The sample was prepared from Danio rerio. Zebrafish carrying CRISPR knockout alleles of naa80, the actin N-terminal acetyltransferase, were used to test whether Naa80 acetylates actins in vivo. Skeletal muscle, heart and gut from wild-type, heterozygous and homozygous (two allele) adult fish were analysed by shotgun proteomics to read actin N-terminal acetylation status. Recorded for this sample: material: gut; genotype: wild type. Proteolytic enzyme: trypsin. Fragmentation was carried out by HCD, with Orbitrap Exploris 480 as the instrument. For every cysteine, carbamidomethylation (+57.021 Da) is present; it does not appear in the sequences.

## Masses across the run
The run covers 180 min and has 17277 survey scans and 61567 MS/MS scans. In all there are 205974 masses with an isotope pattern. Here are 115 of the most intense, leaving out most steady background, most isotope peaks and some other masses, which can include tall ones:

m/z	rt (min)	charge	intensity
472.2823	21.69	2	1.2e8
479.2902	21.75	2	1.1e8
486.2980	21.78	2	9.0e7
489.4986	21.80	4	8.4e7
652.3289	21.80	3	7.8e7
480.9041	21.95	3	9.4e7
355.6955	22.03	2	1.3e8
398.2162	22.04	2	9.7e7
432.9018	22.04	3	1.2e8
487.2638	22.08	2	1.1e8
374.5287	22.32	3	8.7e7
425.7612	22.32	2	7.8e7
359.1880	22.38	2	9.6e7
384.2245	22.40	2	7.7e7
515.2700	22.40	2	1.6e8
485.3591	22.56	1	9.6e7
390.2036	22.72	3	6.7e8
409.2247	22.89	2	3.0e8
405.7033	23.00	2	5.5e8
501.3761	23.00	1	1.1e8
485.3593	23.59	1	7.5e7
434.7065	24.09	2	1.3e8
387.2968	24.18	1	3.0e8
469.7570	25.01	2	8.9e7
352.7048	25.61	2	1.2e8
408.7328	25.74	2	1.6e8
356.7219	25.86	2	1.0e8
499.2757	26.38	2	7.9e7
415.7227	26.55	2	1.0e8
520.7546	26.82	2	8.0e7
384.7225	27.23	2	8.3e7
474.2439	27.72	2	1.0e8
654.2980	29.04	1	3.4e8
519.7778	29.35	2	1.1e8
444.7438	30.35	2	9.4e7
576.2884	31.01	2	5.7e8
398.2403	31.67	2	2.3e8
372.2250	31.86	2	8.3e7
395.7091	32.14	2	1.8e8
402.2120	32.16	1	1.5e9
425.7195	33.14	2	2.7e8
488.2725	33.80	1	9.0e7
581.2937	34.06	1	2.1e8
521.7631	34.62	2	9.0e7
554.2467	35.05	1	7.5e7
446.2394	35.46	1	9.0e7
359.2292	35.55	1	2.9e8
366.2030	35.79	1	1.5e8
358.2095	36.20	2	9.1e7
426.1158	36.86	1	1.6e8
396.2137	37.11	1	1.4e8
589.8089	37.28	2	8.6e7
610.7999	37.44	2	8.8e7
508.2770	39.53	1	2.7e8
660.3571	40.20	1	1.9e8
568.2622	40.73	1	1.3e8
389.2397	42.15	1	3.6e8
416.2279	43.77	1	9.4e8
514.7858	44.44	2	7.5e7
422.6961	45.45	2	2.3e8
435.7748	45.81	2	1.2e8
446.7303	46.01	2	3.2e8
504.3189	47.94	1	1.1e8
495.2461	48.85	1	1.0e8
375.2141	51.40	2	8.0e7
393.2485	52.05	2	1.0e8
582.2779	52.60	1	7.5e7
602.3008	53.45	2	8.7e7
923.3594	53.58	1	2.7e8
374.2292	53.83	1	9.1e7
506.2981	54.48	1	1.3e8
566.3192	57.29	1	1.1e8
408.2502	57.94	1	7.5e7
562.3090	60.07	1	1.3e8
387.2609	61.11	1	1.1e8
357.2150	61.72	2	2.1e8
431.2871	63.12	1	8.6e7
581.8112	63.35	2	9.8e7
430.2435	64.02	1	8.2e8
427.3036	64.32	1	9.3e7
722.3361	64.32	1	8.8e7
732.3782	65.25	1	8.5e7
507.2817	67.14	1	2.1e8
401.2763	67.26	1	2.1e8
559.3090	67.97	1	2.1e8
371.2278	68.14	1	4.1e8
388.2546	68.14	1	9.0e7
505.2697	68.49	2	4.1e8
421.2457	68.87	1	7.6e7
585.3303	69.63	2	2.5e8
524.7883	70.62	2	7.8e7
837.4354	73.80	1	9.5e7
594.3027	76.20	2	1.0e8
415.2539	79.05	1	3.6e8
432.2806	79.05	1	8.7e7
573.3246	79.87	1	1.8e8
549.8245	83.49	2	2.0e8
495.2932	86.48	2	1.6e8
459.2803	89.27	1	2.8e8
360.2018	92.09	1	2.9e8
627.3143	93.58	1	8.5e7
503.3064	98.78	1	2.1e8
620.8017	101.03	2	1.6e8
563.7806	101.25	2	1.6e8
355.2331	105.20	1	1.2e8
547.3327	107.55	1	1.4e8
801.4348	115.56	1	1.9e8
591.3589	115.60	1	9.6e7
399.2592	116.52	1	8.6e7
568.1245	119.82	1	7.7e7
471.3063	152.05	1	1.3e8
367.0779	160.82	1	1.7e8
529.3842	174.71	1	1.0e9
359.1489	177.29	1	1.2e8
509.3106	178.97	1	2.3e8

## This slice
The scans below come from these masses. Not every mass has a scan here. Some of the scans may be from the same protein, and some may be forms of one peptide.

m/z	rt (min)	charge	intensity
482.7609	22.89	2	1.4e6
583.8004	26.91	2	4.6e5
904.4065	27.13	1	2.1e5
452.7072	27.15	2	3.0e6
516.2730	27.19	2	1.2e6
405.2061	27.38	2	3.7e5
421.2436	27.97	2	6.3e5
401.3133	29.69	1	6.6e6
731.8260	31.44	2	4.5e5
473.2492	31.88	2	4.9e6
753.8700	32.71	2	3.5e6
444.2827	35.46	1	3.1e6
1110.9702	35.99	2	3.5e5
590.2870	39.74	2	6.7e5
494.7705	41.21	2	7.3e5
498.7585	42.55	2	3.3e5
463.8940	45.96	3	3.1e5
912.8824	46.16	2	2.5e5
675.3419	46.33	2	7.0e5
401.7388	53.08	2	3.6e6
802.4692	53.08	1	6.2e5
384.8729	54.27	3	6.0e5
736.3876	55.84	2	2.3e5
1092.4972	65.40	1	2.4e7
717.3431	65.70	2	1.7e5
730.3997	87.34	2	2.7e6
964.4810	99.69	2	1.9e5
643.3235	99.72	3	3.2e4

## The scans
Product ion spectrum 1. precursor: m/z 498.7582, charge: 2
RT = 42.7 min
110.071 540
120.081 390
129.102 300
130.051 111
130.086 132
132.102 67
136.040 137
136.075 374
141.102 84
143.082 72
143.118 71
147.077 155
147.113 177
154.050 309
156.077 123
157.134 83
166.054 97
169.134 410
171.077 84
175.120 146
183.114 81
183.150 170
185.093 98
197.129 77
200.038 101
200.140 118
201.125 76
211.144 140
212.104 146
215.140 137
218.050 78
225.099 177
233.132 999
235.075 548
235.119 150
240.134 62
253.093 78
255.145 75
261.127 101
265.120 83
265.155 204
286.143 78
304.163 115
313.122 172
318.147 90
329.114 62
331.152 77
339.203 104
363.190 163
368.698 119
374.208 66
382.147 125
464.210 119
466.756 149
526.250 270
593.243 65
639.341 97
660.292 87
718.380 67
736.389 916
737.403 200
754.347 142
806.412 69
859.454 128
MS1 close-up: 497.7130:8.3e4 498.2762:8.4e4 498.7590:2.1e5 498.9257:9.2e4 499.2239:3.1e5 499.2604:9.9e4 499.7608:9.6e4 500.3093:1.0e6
Matched peaks: y1-H2O at 129.10, y1-NH3 at 130.09, immonium Y at 136.08, y1 at 147.11, b2-CH4SO at 197.13, a2 at 233.13, b2 at 261.13, y3 at 363.19, y6^2+ at 368.70, internal PIY at 374.21, precursor-CH4SO^2+ at 466.76, y4 at 526.25, y5 at 639.34, y6-H2O at 718.38, y6 at 736.39
Proposed sequence: M[+15.9949]LPIYSEK, very high
Source protein: Myosin-11a isoform X1 (myh11a, A0A8M9QFE6)

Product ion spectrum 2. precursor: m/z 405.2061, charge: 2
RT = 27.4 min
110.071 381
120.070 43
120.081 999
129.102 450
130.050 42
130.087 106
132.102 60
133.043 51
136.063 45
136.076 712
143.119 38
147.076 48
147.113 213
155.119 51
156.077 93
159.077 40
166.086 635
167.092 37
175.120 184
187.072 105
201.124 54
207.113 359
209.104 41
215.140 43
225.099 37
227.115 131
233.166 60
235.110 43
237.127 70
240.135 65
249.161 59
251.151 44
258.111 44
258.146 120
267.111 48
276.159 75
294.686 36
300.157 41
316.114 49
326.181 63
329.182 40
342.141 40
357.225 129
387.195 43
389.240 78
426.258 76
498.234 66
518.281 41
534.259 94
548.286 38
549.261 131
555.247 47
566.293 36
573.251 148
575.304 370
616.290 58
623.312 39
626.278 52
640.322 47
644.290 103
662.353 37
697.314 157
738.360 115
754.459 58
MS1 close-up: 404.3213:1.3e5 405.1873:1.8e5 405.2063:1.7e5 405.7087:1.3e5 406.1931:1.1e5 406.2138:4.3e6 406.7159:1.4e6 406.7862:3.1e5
Matched peaks: y1-H2O at 129.10, y1-NH3 at 130.09, immonium Y at 136.08, y1 at 147.11, a2 at 207.11, b2 at 235.11, y2-H2O at 258.15, y2 at 276.16, internal GEL at 300.16, y3 at 389.24, y4 at 518.28, b5 at 534.26, y5 at 575.30, y6 at 738.36
Proposed sequence: AYGELEK, very high
Source protein: Myosin-11a isoform X1 (myh11a, A0A8M9QFE6)

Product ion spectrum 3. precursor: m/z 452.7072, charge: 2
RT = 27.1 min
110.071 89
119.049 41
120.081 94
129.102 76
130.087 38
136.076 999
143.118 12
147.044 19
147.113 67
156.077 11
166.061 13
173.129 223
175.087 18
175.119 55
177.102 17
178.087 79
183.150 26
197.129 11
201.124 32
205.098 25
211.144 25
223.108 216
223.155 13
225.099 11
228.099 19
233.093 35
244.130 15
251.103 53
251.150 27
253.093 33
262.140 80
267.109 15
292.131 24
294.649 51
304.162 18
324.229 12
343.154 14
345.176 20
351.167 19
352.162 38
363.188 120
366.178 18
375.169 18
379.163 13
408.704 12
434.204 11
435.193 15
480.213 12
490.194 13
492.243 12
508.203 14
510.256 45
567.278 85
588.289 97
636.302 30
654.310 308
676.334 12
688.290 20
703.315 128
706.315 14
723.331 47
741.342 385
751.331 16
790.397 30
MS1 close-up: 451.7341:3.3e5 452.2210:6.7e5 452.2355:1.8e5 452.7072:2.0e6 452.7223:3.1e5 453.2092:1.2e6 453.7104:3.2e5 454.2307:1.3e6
Matched peaks: immonium F at 120.08, y1-H2O at 129.10, y1-NH3 at 130.09, immonium Y at 136.08, y1 at 147.11, internal GF-CO at 177.10, internal GF at 205.10, a2 at 223.11, b2-H2O at 233.09, y2-H2O at 244.13, b2 at 251.10, y2 at 262.14, internal SGF at 292.13, y3-H2O at 345.18, y3 at 363.19, internal SSGF at 379.16, y4-H2O at 492.24, y4 at 510.26, y5 at 567.28, y6-H2O at 636.30, y6 at 654.31, y7-H2O at 723.33, y7 at 741.34
Proposed sequence: YSSGFTDK, very high
Source protein: UDP-glucuronosyltransferase (ugt1a1, F1QAF6)

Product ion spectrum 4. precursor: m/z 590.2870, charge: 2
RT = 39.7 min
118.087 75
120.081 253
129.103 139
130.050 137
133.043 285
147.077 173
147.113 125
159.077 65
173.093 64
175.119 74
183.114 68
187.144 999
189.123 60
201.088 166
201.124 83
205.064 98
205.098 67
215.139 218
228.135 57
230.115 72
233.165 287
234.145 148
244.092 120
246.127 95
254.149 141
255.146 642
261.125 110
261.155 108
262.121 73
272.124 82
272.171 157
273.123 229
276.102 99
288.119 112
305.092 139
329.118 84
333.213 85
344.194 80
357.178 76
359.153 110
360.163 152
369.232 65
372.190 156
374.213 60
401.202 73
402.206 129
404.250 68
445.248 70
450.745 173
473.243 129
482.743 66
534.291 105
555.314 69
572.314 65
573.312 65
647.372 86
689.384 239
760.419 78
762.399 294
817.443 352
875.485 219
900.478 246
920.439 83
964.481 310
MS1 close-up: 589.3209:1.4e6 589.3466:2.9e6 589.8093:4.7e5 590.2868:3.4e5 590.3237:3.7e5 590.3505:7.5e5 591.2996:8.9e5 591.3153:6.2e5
Matched peaks: y1-H2O at 129.10, immonium C(cam) at 133.04, y1 at 147.11, b3 at 305.09, y3 at 333.21, y5 at 534.29, y6 at 647.37, y7 at 762.40, y8 at 875.49
Proposed sequence: SGCLDINSSVK, high
Source protein: Propionyl-CoA carboxylase beta chain, mitochondrial (pccb, Q6NWC8)

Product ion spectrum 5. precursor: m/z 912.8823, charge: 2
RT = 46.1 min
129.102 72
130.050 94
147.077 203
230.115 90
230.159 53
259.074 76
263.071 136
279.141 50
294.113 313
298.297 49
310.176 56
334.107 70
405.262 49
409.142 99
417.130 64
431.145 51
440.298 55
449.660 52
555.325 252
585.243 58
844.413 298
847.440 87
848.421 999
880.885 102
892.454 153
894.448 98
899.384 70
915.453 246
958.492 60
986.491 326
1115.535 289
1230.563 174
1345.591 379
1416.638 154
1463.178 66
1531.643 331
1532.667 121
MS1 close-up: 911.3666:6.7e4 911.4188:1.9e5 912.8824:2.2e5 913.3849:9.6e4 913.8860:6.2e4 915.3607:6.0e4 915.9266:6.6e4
Matched peaks: y1-NH3 at 130.05, y1 at 147.08, y2-CH4SO at 230.12, internal DM[+15.9949] at 263.07, y2 at 294.11, internal ADM[+15.9949] at 334.11, y3 at 409.14, b4 at 440.30, b5 at 555.33, b8 at 844.41, precursor-CH4SO^2+ at 880.89, b9 at 915.45, a10 at 958.49, b10 at 986.49, b11 at 1115.54, b12 at 1230.56, b13 at 1345.59, b14 at 1416.64, b15 at 1531.64
Proposed sequence: RGIIDSSDAAEDDADM[+15.9949]Q, very high
Source protein: Myosin-11a isoform X1 (myh11a, A0A8M9QFE6)

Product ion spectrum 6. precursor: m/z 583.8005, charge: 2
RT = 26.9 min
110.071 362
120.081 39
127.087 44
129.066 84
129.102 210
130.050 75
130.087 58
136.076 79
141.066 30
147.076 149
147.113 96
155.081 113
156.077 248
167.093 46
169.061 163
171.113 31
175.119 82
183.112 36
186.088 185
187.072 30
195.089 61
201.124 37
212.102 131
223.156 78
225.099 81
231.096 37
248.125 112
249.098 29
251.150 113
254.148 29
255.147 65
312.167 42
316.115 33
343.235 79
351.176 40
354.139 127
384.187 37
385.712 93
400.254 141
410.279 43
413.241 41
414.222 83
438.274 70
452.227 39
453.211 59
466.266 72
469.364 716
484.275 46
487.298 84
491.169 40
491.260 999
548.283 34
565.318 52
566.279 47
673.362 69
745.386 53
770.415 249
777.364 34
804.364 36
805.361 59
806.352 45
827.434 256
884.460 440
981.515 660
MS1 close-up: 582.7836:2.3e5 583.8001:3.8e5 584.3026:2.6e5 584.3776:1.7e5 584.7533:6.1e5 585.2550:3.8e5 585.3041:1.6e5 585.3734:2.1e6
Matched peaks: internal PG-CO at 127.09, internal PG at 155.08, b2-NH3 at 169.06, y1 at 175.12, b2 at 186.09, internal GE at 187.07, internal PGG at 212.10, a3 at 255.15, y7^2+ at 385.71, y8^2+ at 414.22, y4 at 487.30, y10^2+ at 491.26, y6 at 673.36, y7 at 770.42, y8 at 827.43, y9 at 884.46, y10 at 981.52
Proposed sequence: GQPGGPGEQAIR, very high
Source protein: Vinculin (vclb, A0A0S2I7K2)

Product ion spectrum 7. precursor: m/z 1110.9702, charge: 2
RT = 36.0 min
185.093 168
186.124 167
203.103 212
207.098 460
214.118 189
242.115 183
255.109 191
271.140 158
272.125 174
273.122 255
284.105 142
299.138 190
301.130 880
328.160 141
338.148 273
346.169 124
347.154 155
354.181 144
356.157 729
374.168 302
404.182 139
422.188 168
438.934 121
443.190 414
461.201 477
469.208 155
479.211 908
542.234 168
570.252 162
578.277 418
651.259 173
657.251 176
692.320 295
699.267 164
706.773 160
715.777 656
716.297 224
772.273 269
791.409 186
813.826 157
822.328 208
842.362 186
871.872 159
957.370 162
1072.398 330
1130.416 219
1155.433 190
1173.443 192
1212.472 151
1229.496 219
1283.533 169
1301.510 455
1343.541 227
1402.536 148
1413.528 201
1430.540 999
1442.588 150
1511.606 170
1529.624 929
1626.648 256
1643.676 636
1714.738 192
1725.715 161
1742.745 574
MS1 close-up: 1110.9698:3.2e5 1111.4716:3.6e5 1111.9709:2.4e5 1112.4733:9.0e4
Matched peaks: internal TT-H2O at 185.09, internal VN-CO at 186.12, internal TT at 203.10, y2 at 207.10, internal VN at 214.12, internal NVG at 271.14, internal GGGT at 273.12, b2 at 301.13, internal NVGG at 328.16, y4-H2O at 347.15, y5-H2O at 404.18, y5 at 422.19, y6-H2O at 461.20, y6 at 479.21, y7 at 578.28, b11^2+ at 651.26, internal PTNNDD at 657.25, y8 at 692.32, b12-H2O^2+ at 706.77, b12^2+ at 715.78, b14-NH3^2+ at 813.83, b14^2+ at 822.33, b15^2+ at 871.87, b8 at 957.37, b9 at 1072.40, b10-H2O at 1155.43, b10 at 1173.44, b11 at 1301.51, b12-NH3 at 1413.53, b12 at 1430.54, b13-H2O at 1511.61, b13 at 1529.62, b14-NH3 at 1626.65, b14 at 1643.68, a15 at 1714.74, b15-NH3 at 1725.72, b15 at 1742.75
Proposed sequence: YHPTNNDDDTQEVNVGGGTTS, very high
Source protein: Fibronectin (fn1b, A2CEW3)

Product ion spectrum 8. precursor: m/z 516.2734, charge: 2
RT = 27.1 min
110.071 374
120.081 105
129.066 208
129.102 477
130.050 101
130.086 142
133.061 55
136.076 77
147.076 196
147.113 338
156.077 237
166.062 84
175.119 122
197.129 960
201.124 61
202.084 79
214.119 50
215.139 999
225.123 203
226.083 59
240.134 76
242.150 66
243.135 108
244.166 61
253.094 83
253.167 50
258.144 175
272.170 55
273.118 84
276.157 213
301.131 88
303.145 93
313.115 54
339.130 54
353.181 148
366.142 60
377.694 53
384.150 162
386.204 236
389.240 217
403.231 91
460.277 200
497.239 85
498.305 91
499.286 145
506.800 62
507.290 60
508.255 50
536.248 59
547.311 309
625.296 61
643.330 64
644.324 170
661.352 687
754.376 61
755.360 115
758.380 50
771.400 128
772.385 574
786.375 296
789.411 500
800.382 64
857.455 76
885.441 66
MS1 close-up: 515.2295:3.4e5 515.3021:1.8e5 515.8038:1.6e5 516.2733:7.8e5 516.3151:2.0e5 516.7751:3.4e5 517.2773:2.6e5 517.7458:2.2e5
Matched peaks: y1-H2O at 129.10, y1-NH3 at 130.09, y1 at 147.11, internal NS at 202.08, a2 at 215.14, b2-H2O at 225.12, internal IQ at 242.15, b2 at 243.14, y2-H2O at 258.14, internal NSA at 273.12, y2 at 276.16, b3-H2O at 353.18, y7-H2O^2+ at 386.20, y3 at 389.24, y4 at 460.28, y5 at 547.31, b6-H2O at 625.30, y6-NH3 at 644.32, y6 at 661.35, y7-H2O at 771.40, y7-NH3 at 772.39, y7 at 789.41, b8 at 885.44
Proposed sequence: EIQNSALEK, very high
Source protein: UDP-glucuronosyltransferase (ugt1a1, F1QAF6)

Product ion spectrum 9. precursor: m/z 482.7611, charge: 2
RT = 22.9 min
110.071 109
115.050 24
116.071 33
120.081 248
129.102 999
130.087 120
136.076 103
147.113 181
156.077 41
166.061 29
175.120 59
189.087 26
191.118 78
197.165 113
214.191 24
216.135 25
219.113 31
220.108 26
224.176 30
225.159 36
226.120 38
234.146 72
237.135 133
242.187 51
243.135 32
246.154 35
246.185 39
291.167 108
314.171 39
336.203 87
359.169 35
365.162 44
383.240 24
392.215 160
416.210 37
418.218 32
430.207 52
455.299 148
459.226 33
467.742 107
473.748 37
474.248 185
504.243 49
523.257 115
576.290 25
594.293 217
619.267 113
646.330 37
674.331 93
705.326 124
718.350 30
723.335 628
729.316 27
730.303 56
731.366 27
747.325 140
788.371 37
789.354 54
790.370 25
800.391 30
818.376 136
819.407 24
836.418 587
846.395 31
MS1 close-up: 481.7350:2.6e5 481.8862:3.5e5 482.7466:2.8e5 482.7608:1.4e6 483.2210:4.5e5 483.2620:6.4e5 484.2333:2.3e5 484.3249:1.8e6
Matched peaks: y1-H2O at 129.10, y1-NH3 at 130.09, y1 at 147.11, a2 at 214.19, y2-H2O at 216.14, b2-H2O at 224.18, b2-NH3 at 225.16, y2 at 234.15, b2 at 242.19, internal LE at 243.14, y3 at 291.17, internal LEA at 314.17, y4 at 392.22, precursor-NH3^2+ at 474.25, y5 at 523.26, y6 at 594.29, y7-H2O at 705.33, y7 at 723.34, y8 at 836.42
Proposed sequence: KLEAMTGSK, very high
Source protein: Vinculin (vclb, A0A0S2I7K2)

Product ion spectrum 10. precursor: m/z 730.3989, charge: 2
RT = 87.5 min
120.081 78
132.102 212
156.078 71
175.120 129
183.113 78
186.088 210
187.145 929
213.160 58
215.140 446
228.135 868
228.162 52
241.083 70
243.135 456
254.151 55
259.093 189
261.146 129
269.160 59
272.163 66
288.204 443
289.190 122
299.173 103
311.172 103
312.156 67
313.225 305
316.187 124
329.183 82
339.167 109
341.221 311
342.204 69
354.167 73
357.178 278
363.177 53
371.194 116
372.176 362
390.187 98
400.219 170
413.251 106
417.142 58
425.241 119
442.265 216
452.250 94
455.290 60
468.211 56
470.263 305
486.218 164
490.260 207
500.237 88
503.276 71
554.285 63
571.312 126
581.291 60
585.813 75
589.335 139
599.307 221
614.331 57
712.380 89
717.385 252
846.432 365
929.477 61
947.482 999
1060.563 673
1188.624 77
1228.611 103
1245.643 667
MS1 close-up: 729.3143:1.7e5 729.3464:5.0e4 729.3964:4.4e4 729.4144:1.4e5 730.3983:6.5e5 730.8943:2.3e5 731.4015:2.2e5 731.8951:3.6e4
Matched peaks: y1 at 175.12, internal GQ at 186.09, a2 at 187.15, b2 at 215.14, internal QV at 228.14, b3-H2O at 254.15, b3 at 272.16, y2 at 288.20, internal LGQ at 299.17, internal EQV-H2O at 339.17, internal EQV at 357.18, b4 at 400.22, y4 at 490.26, y10-H2O^2+ at 585.81, y5 at 589.34, y6 at 717.39, y7 at 846.43, y8-H2O at 929.48, y8 at 947.48, y9 at 1060.56, y10 at 1188.62, y11-NH3 at 1228.61, y11 at 1245.64
Proposed sequence: TLGQLTEQVSDLR, high
Source protein: Vinculin (vclb, A0A0S2I7K2)

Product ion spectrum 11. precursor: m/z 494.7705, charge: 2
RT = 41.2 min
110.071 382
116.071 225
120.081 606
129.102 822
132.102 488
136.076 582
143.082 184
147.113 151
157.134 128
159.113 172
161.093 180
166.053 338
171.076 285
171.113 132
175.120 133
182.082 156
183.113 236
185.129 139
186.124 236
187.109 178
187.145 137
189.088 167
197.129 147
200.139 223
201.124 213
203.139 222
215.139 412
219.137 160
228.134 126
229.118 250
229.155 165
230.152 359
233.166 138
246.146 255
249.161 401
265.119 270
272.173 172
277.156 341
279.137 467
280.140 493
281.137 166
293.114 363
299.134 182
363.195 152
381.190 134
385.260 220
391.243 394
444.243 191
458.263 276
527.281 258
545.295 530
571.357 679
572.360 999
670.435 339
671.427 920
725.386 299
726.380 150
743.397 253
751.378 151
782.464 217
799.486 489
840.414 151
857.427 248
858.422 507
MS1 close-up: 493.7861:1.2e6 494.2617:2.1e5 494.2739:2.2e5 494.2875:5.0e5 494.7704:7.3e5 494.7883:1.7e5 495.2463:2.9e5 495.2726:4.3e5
Matched peaks: y1 at 132.10, y2-H2O at 228.13, y2-NH3 at 229.12, b2 at 230.15, y2 at 246.15, b7-H2O^2+ at 363.20, y4 at 444.24, b4 at 458.26, b5-H2O at 527.28, b5 at 545.30, b7-H2O at 725.39, b7 at 743.40, b8-NH3 at 840.41
Proposed sequence: TKLDSPTNL, very high
Source protein: Fibronectin (fn1b, A2CEW3)

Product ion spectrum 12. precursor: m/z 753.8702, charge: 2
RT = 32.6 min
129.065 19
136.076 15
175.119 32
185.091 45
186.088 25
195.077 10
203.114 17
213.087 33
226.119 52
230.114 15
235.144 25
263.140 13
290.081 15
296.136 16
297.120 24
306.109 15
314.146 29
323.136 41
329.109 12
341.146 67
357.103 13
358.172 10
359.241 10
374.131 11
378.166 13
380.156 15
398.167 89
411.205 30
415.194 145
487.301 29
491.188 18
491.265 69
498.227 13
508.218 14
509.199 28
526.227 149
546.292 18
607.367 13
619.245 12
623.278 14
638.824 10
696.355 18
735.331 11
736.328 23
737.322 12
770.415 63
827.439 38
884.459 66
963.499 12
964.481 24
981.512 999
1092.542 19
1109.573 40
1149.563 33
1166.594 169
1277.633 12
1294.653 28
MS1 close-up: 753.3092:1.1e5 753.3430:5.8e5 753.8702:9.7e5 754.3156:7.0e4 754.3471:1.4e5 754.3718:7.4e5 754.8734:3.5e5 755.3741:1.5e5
Against scan 6, the neutral mass is about 340.14 Da heavier. Shared peaks include scan 6's y1, y4, y7, y8, y9, y10 and y10^2+. Shifted by that mass: that scan's b2 to 526.23 (b5 here).
Matched peaks: y1 at 175.12, a2 at 185.09, internal QG at 186.09, b2-H2O at 195.08, b2 at 213.09, internal PQ at 226.12, internal QGQ at 314.15, b3-H2O at 323.14, b3 at 341.15, y3 at 359.24, b4-H2O at 380.16, b4 at 398.17, y4 at 487.30, y10^2+ at 491.27, b5-H2O at 508.22, b5-NH3 at 509.20, b5 at 526.23, b6 at 623.28, y13-H2O^2+ at 638.82, y14^2+ at 696.36, b8 at 737.32, y7 at 770.42, y8 at 827.44, y9 at 884.46, y10-H2O at 963.50, y10-NH3 at 964.48, y10 at 981.51, y11-NH3 at 1092.54, y11 at 1109.57, y12-NH3 at 1149.56, y12 at 1166.59, y13-NH3 at 1277.63, y13 at 1294.65
Proposed sequence: DPQGQPGGPGEQAIR, very high
Source protein: Vinculin (vclb, A0A0S2I7K2)

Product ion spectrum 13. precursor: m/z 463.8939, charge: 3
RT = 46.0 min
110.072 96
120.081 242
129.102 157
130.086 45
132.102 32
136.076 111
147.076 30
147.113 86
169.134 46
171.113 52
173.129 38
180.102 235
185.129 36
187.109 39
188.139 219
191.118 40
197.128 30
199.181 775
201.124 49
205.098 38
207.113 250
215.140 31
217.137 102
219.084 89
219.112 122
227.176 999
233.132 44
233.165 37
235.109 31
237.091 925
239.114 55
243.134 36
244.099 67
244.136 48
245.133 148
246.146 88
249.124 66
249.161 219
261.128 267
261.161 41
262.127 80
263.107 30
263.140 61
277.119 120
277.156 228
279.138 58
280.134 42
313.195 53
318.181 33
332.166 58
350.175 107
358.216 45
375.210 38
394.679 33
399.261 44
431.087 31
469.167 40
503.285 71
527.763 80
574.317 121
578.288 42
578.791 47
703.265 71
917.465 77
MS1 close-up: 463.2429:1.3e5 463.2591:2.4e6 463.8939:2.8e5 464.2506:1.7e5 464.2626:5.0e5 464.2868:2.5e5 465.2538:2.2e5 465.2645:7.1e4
Matched peaks: immonium H at 110.07, immonium F at 120.08, y1-H2O at 129.10, y1-NH3 at 130.09, y1 at 147.11, a2 at 207.11, b2 at 235.11, y4 at 503.29, y9^2+ at 527.76, y5 at 574.32, y10^2+ at 578.29, y10^2+ isotope at 578.79, b6 at 703.27, y8 at 917.47
Proposed sequence: SFTHDDLAENLK, high
Source protein: UDP-glucuronosyltransferase (ugt1a1, F1QAF6)

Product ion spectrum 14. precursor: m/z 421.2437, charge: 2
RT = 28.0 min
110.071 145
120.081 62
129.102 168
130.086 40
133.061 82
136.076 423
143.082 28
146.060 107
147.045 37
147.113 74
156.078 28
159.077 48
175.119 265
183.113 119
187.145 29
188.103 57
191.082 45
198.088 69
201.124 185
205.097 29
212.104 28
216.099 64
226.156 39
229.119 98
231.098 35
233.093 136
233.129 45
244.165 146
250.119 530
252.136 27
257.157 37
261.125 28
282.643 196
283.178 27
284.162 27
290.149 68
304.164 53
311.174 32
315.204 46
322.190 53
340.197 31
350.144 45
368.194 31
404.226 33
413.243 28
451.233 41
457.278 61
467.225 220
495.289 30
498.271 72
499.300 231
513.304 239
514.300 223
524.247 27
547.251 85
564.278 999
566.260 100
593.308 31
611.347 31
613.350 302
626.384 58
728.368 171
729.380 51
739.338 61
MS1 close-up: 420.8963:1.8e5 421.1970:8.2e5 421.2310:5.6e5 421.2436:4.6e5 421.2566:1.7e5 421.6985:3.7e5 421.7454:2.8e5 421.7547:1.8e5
Matched peaks: y1-H2O at 129.10, y1-NH3 at 130.09, y1 at 147.11, a2 at 188.10, b2-H2O at 198.09, b2 at 216.10, y2-H2O at 226.16, y2 at 244.17, y5^2+ at 257.16, b3-H2O at 311.17, y3 at 315.20, y5-H2O at 495.29, y5 at 513.30, y6 at 626.38
Proposed sequence: NTIPTAPK, moderate
Source protein: 28S rRNA (Cytosine(4447)-C(5))-methyltransferase (nop2, A0A8M1P6F7), if the peptide is right

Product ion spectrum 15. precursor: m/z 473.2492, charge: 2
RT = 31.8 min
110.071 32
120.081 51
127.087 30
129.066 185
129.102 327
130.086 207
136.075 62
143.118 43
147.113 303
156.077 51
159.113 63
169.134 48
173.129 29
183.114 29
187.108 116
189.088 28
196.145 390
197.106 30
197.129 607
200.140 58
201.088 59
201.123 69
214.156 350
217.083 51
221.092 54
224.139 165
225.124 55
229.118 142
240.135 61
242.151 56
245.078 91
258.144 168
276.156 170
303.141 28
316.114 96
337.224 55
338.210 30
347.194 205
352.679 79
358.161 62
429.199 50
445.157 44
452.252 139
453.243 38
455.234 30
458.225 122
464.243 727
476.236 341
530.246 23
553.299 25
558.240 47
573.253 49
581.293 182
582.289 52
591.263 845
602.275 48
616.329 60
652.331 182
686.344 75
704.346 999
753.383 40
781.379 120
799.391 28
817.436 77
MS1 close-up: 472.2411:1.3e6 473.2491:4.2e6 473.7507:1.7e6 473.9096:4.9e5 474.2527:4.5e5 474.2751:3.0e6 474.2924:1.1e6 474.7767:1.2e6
Matched peaks: y1-H2O at 129.10, y1-NH3 at 130.09, y1 at 147.11, internal EA at 201.09, internal LD-CO at 201.12, a2 at 214.16, internal DE-CO at 217.08, b2-H2O at 224.14, b2-NH3 at 225.12, internal LD at 229.12, b2 at 242.15, internal DE at 245.08, y2-H2O at 258.14, y2 at 276.16, internal DEA at 316.11, b3-H2O at 337.22, b3-NH3 at 338.21, y3 at 347.19, y6^2+ at 352.68, internal LDE at 358.16, internal LDEA at 429.20, internal DEAE at 445.16, b4-H2O at 452.25, y4-H2O at 458.23, precursor-H2O^2+ at 464.24, y4 at 476.24, y5-H2O at 573.25, b5-H2O at 581.29, y5 at 591.26, b6-H2O at 652.33, y6 at 704.35, b7-H2O at 781.38, b7 at 799.39, y7 at 817.44
Proposed sequence: QILDEAEK, very high
Source protein: Vinculin (vclb, A0A0S2I7K2)

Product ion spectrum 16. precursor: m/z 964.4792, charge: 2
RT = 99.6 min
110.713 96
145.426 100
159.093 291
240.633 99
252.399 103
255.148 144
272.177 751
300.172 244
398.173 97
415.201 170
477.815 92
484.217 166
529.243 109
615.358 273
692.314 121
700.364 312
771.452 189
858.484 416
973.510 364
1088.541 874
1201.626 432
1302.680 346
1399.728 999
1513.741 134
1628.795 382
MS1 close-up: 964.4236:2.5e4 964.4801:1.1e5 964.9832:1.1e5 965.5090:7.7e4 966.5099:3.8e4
Matched peaks: immonium W at 159.09, a2 at 272.18, b2 at 300.17, b3 at 415.20, b4 at 529.24, y6 at 615.36, y14^2+ at 700.36, y8 at 771.45, y9 at 858.48, y10 at 973.51, y11 at 1088.54, y12 at 1201.63, y13 at 1302.68, y14 at 1399.73, y16 at 1628.80
Proposed sequence: WIDNPTLDDSGVGQAAIR, very high
Source protein: Vinculin (vclb, A0A0S2I7K2)

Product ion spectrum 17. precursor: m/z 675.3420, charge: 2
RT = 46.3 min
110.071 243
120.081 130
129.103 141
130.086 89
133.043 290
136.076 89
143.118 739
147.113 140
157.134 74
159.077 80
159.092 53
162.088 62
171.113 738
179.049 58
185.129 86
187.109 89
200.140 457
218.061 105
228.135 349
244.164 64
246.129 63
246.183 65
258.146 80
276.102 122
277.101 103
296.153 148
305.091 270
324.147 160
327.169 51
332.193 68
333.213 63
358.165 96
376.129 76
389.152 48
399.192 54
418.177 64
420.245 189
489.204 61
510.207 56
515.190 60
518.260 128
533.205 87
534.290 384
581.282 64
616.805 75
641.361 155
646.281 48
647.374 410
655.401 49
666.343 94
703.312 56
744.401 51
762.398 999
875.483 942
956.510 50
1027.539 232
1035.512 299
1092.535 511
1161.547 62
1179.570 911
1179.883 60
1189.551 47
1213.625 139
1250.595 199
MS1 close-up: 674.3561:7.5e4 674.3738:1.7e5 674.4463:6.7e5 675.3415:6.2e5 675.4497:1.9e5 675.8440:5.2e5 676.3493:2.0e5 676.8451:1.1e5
Relative to scan 4, this peptide measures about 170.11 Da heavier. The peaks in common include that scan's y1, y3, y5, y6, y7 and y8.
Matched peaks: y1-H2O at 129.10, y1-NH3 at 130.09, immonium C(cam) at 133.04, a2 at 143.12, y1 at 147.11, internal AS at 159.08, b2 at 171.11, internal SV at 187.11, internal IN-CO at 200.14, internal GC at 218.06, internal IN at 228.14, y2 at 246.18, b3 at 258.15, internal SGC at 305.09, y3 at 333.21, internal ASGC at 376.13, internal CLD at 389.15, internal SGCL at 418.18, y4 at 420.25, y9^2+ at 518.26, y5 at 534.29, y11-H2O^2+ at 581.28, y12-H2O^2+ at 616.81, y6 at 647.37, precursor-H2O^2+ at 666.34, b7 at 703.31, y7 at 762.40, y8 at 875.48, y9 at 1035.51, y10 at 1092.54, y11-H2O at 1161.55, y11 at 1179.57, y12 at 1250.60
Proposed sequence: VASGCLDINSSVK, very high
Source protein: Propionyl-CoA carboxylase beta chain, mitochondrial (pccb, Q6NWC8)

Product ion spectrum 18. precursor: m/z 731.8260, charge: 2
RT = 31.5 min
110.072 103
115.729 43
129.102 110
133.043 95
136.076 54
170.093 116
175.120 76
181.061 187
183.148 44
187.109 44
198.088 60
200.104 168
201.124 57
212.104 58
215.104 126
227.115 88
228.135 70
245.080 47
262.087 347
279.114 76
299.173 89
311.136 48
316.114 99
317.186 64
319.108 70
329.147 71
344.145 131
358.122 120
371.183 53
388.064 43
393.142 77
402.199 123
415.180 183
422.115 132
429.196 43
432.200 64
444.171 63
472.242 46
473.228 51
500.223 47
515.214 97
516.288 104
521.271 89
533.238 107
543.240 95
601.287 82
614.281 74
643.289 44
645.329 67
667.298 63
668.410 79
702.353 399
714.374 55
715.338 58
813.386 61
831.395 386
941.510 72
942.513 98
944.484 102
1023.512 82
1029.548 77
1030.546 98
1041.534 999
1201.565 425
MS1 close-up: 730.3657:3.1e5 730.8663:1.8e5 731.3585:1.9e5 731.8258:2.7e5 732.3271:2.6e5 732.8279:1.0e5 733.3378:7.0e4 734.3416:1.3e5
Matched peaks: immonium C(cam) at 133.04, y1 at 175.12, b2-CH4SO at 198.09, b2 at 262.09, internal EGE at 316.11, b3 at 422.12, internal IEGE at 429.20, y5 at 516.29, y10^2+ at 521.27, y11^2+ at 601.29, y6 at 645.33, y7 at 702.35, y8-H2O at 813.39, y8 at 831.40, y9 at 944.48, y10-H2O at 1023.51, y10 at 1041.53, y11 at 1201.57
Proposed sequence: NM[+15.9949]CPIEGEGNVAR, very high
Source protein: Aminoacyl tRNA synthase complex-interacting multifunctional protein 2 isoform X1 (aimp2, A0A8M9PXA5)

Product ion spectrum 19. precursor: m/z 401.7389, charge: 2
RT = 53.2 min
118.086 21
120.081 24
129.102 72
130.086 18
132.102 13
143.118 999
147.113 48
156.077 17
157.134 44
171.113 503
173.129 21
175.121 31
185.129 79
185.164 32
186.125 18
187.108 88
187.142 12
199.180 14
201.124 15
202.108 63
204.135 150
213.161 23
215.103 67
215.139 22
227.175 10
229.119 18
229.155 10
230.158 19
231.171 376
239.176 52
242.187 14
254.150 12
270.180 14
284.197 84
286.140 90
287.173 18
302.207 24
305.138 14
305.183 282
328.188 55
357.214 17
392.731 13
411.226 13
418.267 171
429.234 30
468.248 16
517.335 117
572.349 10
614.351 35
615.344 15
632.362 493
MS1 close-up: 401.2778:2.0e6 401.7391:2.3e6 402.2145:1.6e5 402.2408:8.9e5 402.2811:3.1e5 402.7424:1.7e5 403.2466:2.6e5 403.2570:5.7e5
Matched peaks: y1-H2O at 129.10, y1-NH3 at 130.09, a2 at 143.12, y1 at 147.11, b2 at 171.11, internal VL-CO at 185.16, y2-H2O at 186.13, y2-NH3 at 187.11, internal LT-CO at 187.14, y4-NH3^2+ at 201.12, y2 at 204.14, internal VL at 213.16, internal DV at 215.10, internal LT at 215.14, internal LD at 229.12, b3 at 286.14, y3-H2O at 287.17, y3 at 305.18, internal LDV at 328.19, precursor-H2O^2+ at 392.73, y4 at 418.27, internal DVLT at 429.23, y5 at 517.34, y6-H2O at 614.35, y6 at 632.36
Proposed sequence: GLDVLTGK, very high
Source protein: Vinculin (vclb, A0A0S2I7K2)

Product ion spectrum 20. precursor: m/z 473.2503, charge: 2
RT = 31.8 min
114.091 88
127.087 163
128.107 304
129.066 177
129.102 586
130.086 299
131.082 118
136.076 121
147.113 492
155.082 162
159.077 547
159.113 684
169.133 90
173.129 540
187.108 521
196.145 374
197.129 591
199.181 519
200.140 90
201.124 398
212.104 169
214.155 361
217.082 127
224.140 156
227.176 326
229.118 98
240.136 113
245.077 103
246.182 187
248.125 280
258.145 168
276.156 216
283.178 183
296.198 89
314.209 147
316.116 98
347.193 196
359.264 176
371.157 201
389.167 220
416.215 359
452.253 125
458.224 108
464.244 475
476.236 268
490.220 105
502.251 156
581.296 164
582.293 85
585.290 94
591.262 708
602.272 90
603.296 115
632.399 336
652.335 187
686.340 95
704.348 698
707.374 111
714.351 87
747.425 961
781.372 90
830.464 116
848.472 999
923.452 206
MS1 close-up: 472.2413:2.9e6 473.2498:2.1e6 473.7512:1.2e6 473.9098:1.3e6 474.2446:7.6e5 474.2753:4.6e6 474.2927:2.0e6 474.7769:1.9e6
The same precursor as scan 15 and at about the same time. Shared peaks include that scan's y1, y2, y3, y4, y5 and y6.
Matched peaks: y1-H2O at 129.10, y1-NH3 at 130.09, y1 at 147.11, a2 at 214.16, b2-H2O at 224.14, y2-H2O at 258.15, y2 at 276.16, internal DEA at 316.12, y3 at 347.19, b4-H2O at 452.25, y4-H2O at 458.22, precursor-H2O^2+ at 464.24, y4 at 476.24, b5-H2O at 581.30, y5 at 591.26, b6-H2O at 652.34, y6-H2O at 686.34, y6 at 704.35, b7-H2O at 781.37
Proposed sequence: QILDEAEK, very high
Source protein: Vinculin (vclb, A0A0S2I7K2)

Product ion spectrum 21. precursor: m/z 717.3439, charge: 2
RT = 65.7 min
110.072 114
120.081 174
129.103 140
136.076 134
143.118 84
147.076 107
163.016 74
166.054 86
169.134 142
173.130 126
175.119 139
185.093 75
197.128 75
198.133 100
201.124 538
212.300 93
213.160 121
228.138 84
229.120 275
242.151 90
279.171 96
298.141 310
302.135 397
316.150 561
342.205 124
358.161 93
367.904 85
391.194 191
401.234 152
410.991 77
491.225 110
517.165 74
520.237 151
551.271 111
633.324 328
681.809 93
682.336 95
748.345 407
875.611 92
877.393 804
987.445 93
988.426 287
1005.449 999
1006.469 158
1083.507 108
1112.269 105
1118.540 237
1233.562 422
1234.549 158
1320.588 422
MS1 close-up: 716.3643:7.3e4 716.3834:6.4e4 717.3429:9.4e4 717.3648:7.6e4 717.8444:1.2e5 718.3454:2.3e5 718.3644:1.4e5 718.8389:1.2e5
Matched peaks: a2 at 173.13, y1 at 175.12, b2 at 201.12, internal DL at 229.12, internal LQ at 242.15, b3-H2O at 298.14, b3 at 316.15, internal EDL at 358.16, y3 at 391.19, y4 at 520.24, y5 at 633.32, y6 at 748.35, y7 at 877.39, y8-H2O at 987.45, y8-NH3 at 988.43, y8 at 1005.45, y9 at 1118.54, y10 at 1233.56, y11 at 1320.59
Proposed sequence: ISDLQEDLESER, very high
Source protein: Myosin-11a isoform X1 (myh11a, A0A8M9QFE6)

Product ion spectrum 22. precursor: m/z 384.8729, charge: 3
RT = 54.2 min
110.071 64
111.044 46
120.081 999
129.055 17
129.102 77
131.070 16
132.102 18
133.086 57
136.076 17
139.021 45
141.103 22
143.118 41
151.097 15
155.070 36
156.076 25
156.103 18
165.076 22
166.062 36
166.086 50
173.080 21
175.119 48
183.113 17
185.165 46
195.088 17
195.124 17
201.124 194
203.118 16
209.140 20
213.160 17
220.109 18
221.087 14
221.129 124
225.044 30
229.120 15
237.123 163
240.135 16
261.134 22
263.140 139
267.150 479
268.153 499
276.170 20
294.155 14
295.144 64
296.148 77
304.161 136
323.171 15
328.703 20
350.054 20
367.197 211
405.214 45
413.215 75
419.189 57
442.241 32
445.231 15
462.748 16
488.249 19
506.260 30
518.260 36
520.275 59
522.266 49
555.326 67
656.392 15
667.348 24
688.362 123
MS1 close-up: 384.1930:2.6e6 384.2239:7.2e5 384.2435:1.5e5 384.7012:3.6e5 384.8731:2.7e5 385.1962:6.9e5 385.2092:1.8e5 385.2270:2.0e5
Matched peaks: immonium H at 110.07, y1 at 175.12, a2 at 201.12, b2 at 229.12, y2 at 304.16, y7^2+ at 413.22, y3 at 419.19, y8^2+ at 462.75, y4 at 518.26, b5 at 522.27, y6 at 688.36
Proposed sequence: DIVHGIVDER, very high
Source protein: Propionyl-CoA carboxylase beta chain, mitochondrial (pccb, Q6NWC8)

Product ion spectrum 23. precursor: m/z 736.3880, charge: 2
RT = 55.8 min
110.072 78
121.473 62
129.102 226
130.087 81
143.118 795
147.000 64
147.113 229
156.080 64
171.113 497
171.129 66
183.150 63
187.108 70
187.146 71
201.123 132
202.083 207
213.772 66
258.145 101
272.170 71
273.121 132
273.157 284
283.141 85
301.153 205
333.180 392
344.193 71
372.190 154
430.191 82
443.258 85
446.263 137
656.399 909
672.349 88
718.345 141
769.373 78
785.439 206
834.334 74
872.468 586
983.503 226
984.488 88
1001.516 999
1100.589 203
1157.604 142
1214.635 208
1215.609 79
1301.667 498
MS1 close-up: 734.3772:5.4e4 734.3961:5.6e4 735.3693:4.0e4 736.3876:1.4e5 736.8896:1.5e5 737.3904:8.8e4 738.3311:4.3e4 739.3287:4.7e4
Matched peaks: y1-H2O at 129.10, y1-NH3 at 130.09, a2 at 143.12, y1 at 147.11, b2 at 171.11, internal VS at 187.11, internal SGG at 202.08, b3 at 258.15, internal VSGG at 301.15, y3 at 333.18, a5 at 344.19, b5 at 372.19, y4 at 446.26, y6 at 656.40, y7 at 785.44, y8 at 872.47, y9-H2O at 983.50, y9-NH3 at 984.49, y9 at 1001.52, y10 at 1100.59, y11 at 1157.60, y12 at 1214.64, y13 at 1301.67
Proposed sequence: AVSGGVESEPLIGEK, very high
Source protein: Fibronectin (fn1b, A2CEW3)

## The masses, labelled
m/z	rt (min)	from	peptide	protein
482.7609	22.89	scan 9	KLEAMTGSK	vclb
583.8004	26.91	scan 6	GQPGGPGEQAIR	vclb
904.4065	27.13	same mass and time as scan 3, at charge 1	YSSGFTDK	ugt1a1
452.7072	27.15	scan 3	YSSGFTDK	ugt1a1
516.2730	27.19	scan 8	EIQNSALEK	ugt1a1
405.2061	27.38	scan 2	AYGELEK	myh11a
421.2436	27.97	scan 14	NTIPTAPK (uncertain)	nop2, if the peptide is right
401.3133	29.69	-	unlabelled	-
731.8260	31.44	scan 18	NM[+15.9949]CPIEGEGNVAR	aimp2
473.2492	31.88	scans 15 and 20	QILDEAEK	vclb
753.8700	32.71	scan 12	DPQGQPGGPGEQAIR	vclb
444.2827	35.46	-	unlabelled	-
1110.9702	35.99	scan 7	YHPTNNDDDTQEVNVGGGTTS	fn1b
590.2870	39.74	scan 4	SGCLDINSSVK	pccb
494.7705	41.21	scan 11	TKLDSPTNL	fn1b
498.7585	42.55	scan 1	M[+15.9949]LPIYSEK	myh11a
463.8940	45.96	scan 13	SFTHDDLAENLK	ugt1a1
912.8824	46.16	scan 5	RGIIDSSDAAEDDADM[+15.9949]Q	myh11a
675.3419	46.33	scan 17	VASGCLDINSSVK	pccb
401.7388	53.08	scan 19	GLDVLTGK	vclb
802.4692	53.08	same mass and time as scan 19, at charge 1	GLDVLTGK	vclb
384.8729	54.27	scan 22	DIVHGIVDER	pccb
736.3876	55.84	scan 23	AVSGGVESEPLIGEK	fn1b
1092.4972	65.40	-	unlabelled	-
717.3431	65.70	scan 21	ISDLQEDLESER	myh11a
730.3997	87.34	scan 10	TLGQLTEQVSDLR	vclb
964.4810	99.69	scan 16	WIDNPTLDDSGVGQAAIR	vclb
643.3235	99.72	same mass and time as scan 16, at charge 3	WIDNPTLDDSGVGQAAIR	vclb

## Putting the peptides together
- Scans 1, 2, 5 and 21: 4 peptides of Myosin-11a isoform X1 (myh11a, A0A8M9QFE6). These scans cover residues 129-136, 217-223, 1127-1138 and 1957-1973 of its 1983 residues.
- Scans 3, 8 and 13: 3 peptides of UDP-glucuronosyltransferase (ugt1a1, F1QAF6). These scans cover residues 80-100 and 194-201 of its 525 residues.
- Scans 4, 17 and 22: 3 peptides of Propionyl-CoA carboxylase beta chain, mitochondrial (pccb, Q6NWC8). These scans cover residues 334-343 and 377-389 of its 557 residues.
- Scans 6, 9, 10, 12, 15, 16, 19 and 20: 7 peptides of Vinculin (vclb, A0A0S2I7K2). These scans cover residues 286-308, 327-339, 359-366, 373-381 and 503-520 of its 1066 residues.
- Scans 7, 11 and 23: 3 peptides of Fibronectin (fn1b, A2CEW3). These scans cover residues 981-995, 1398-1418 and 1452-1460 of its 2500 residues.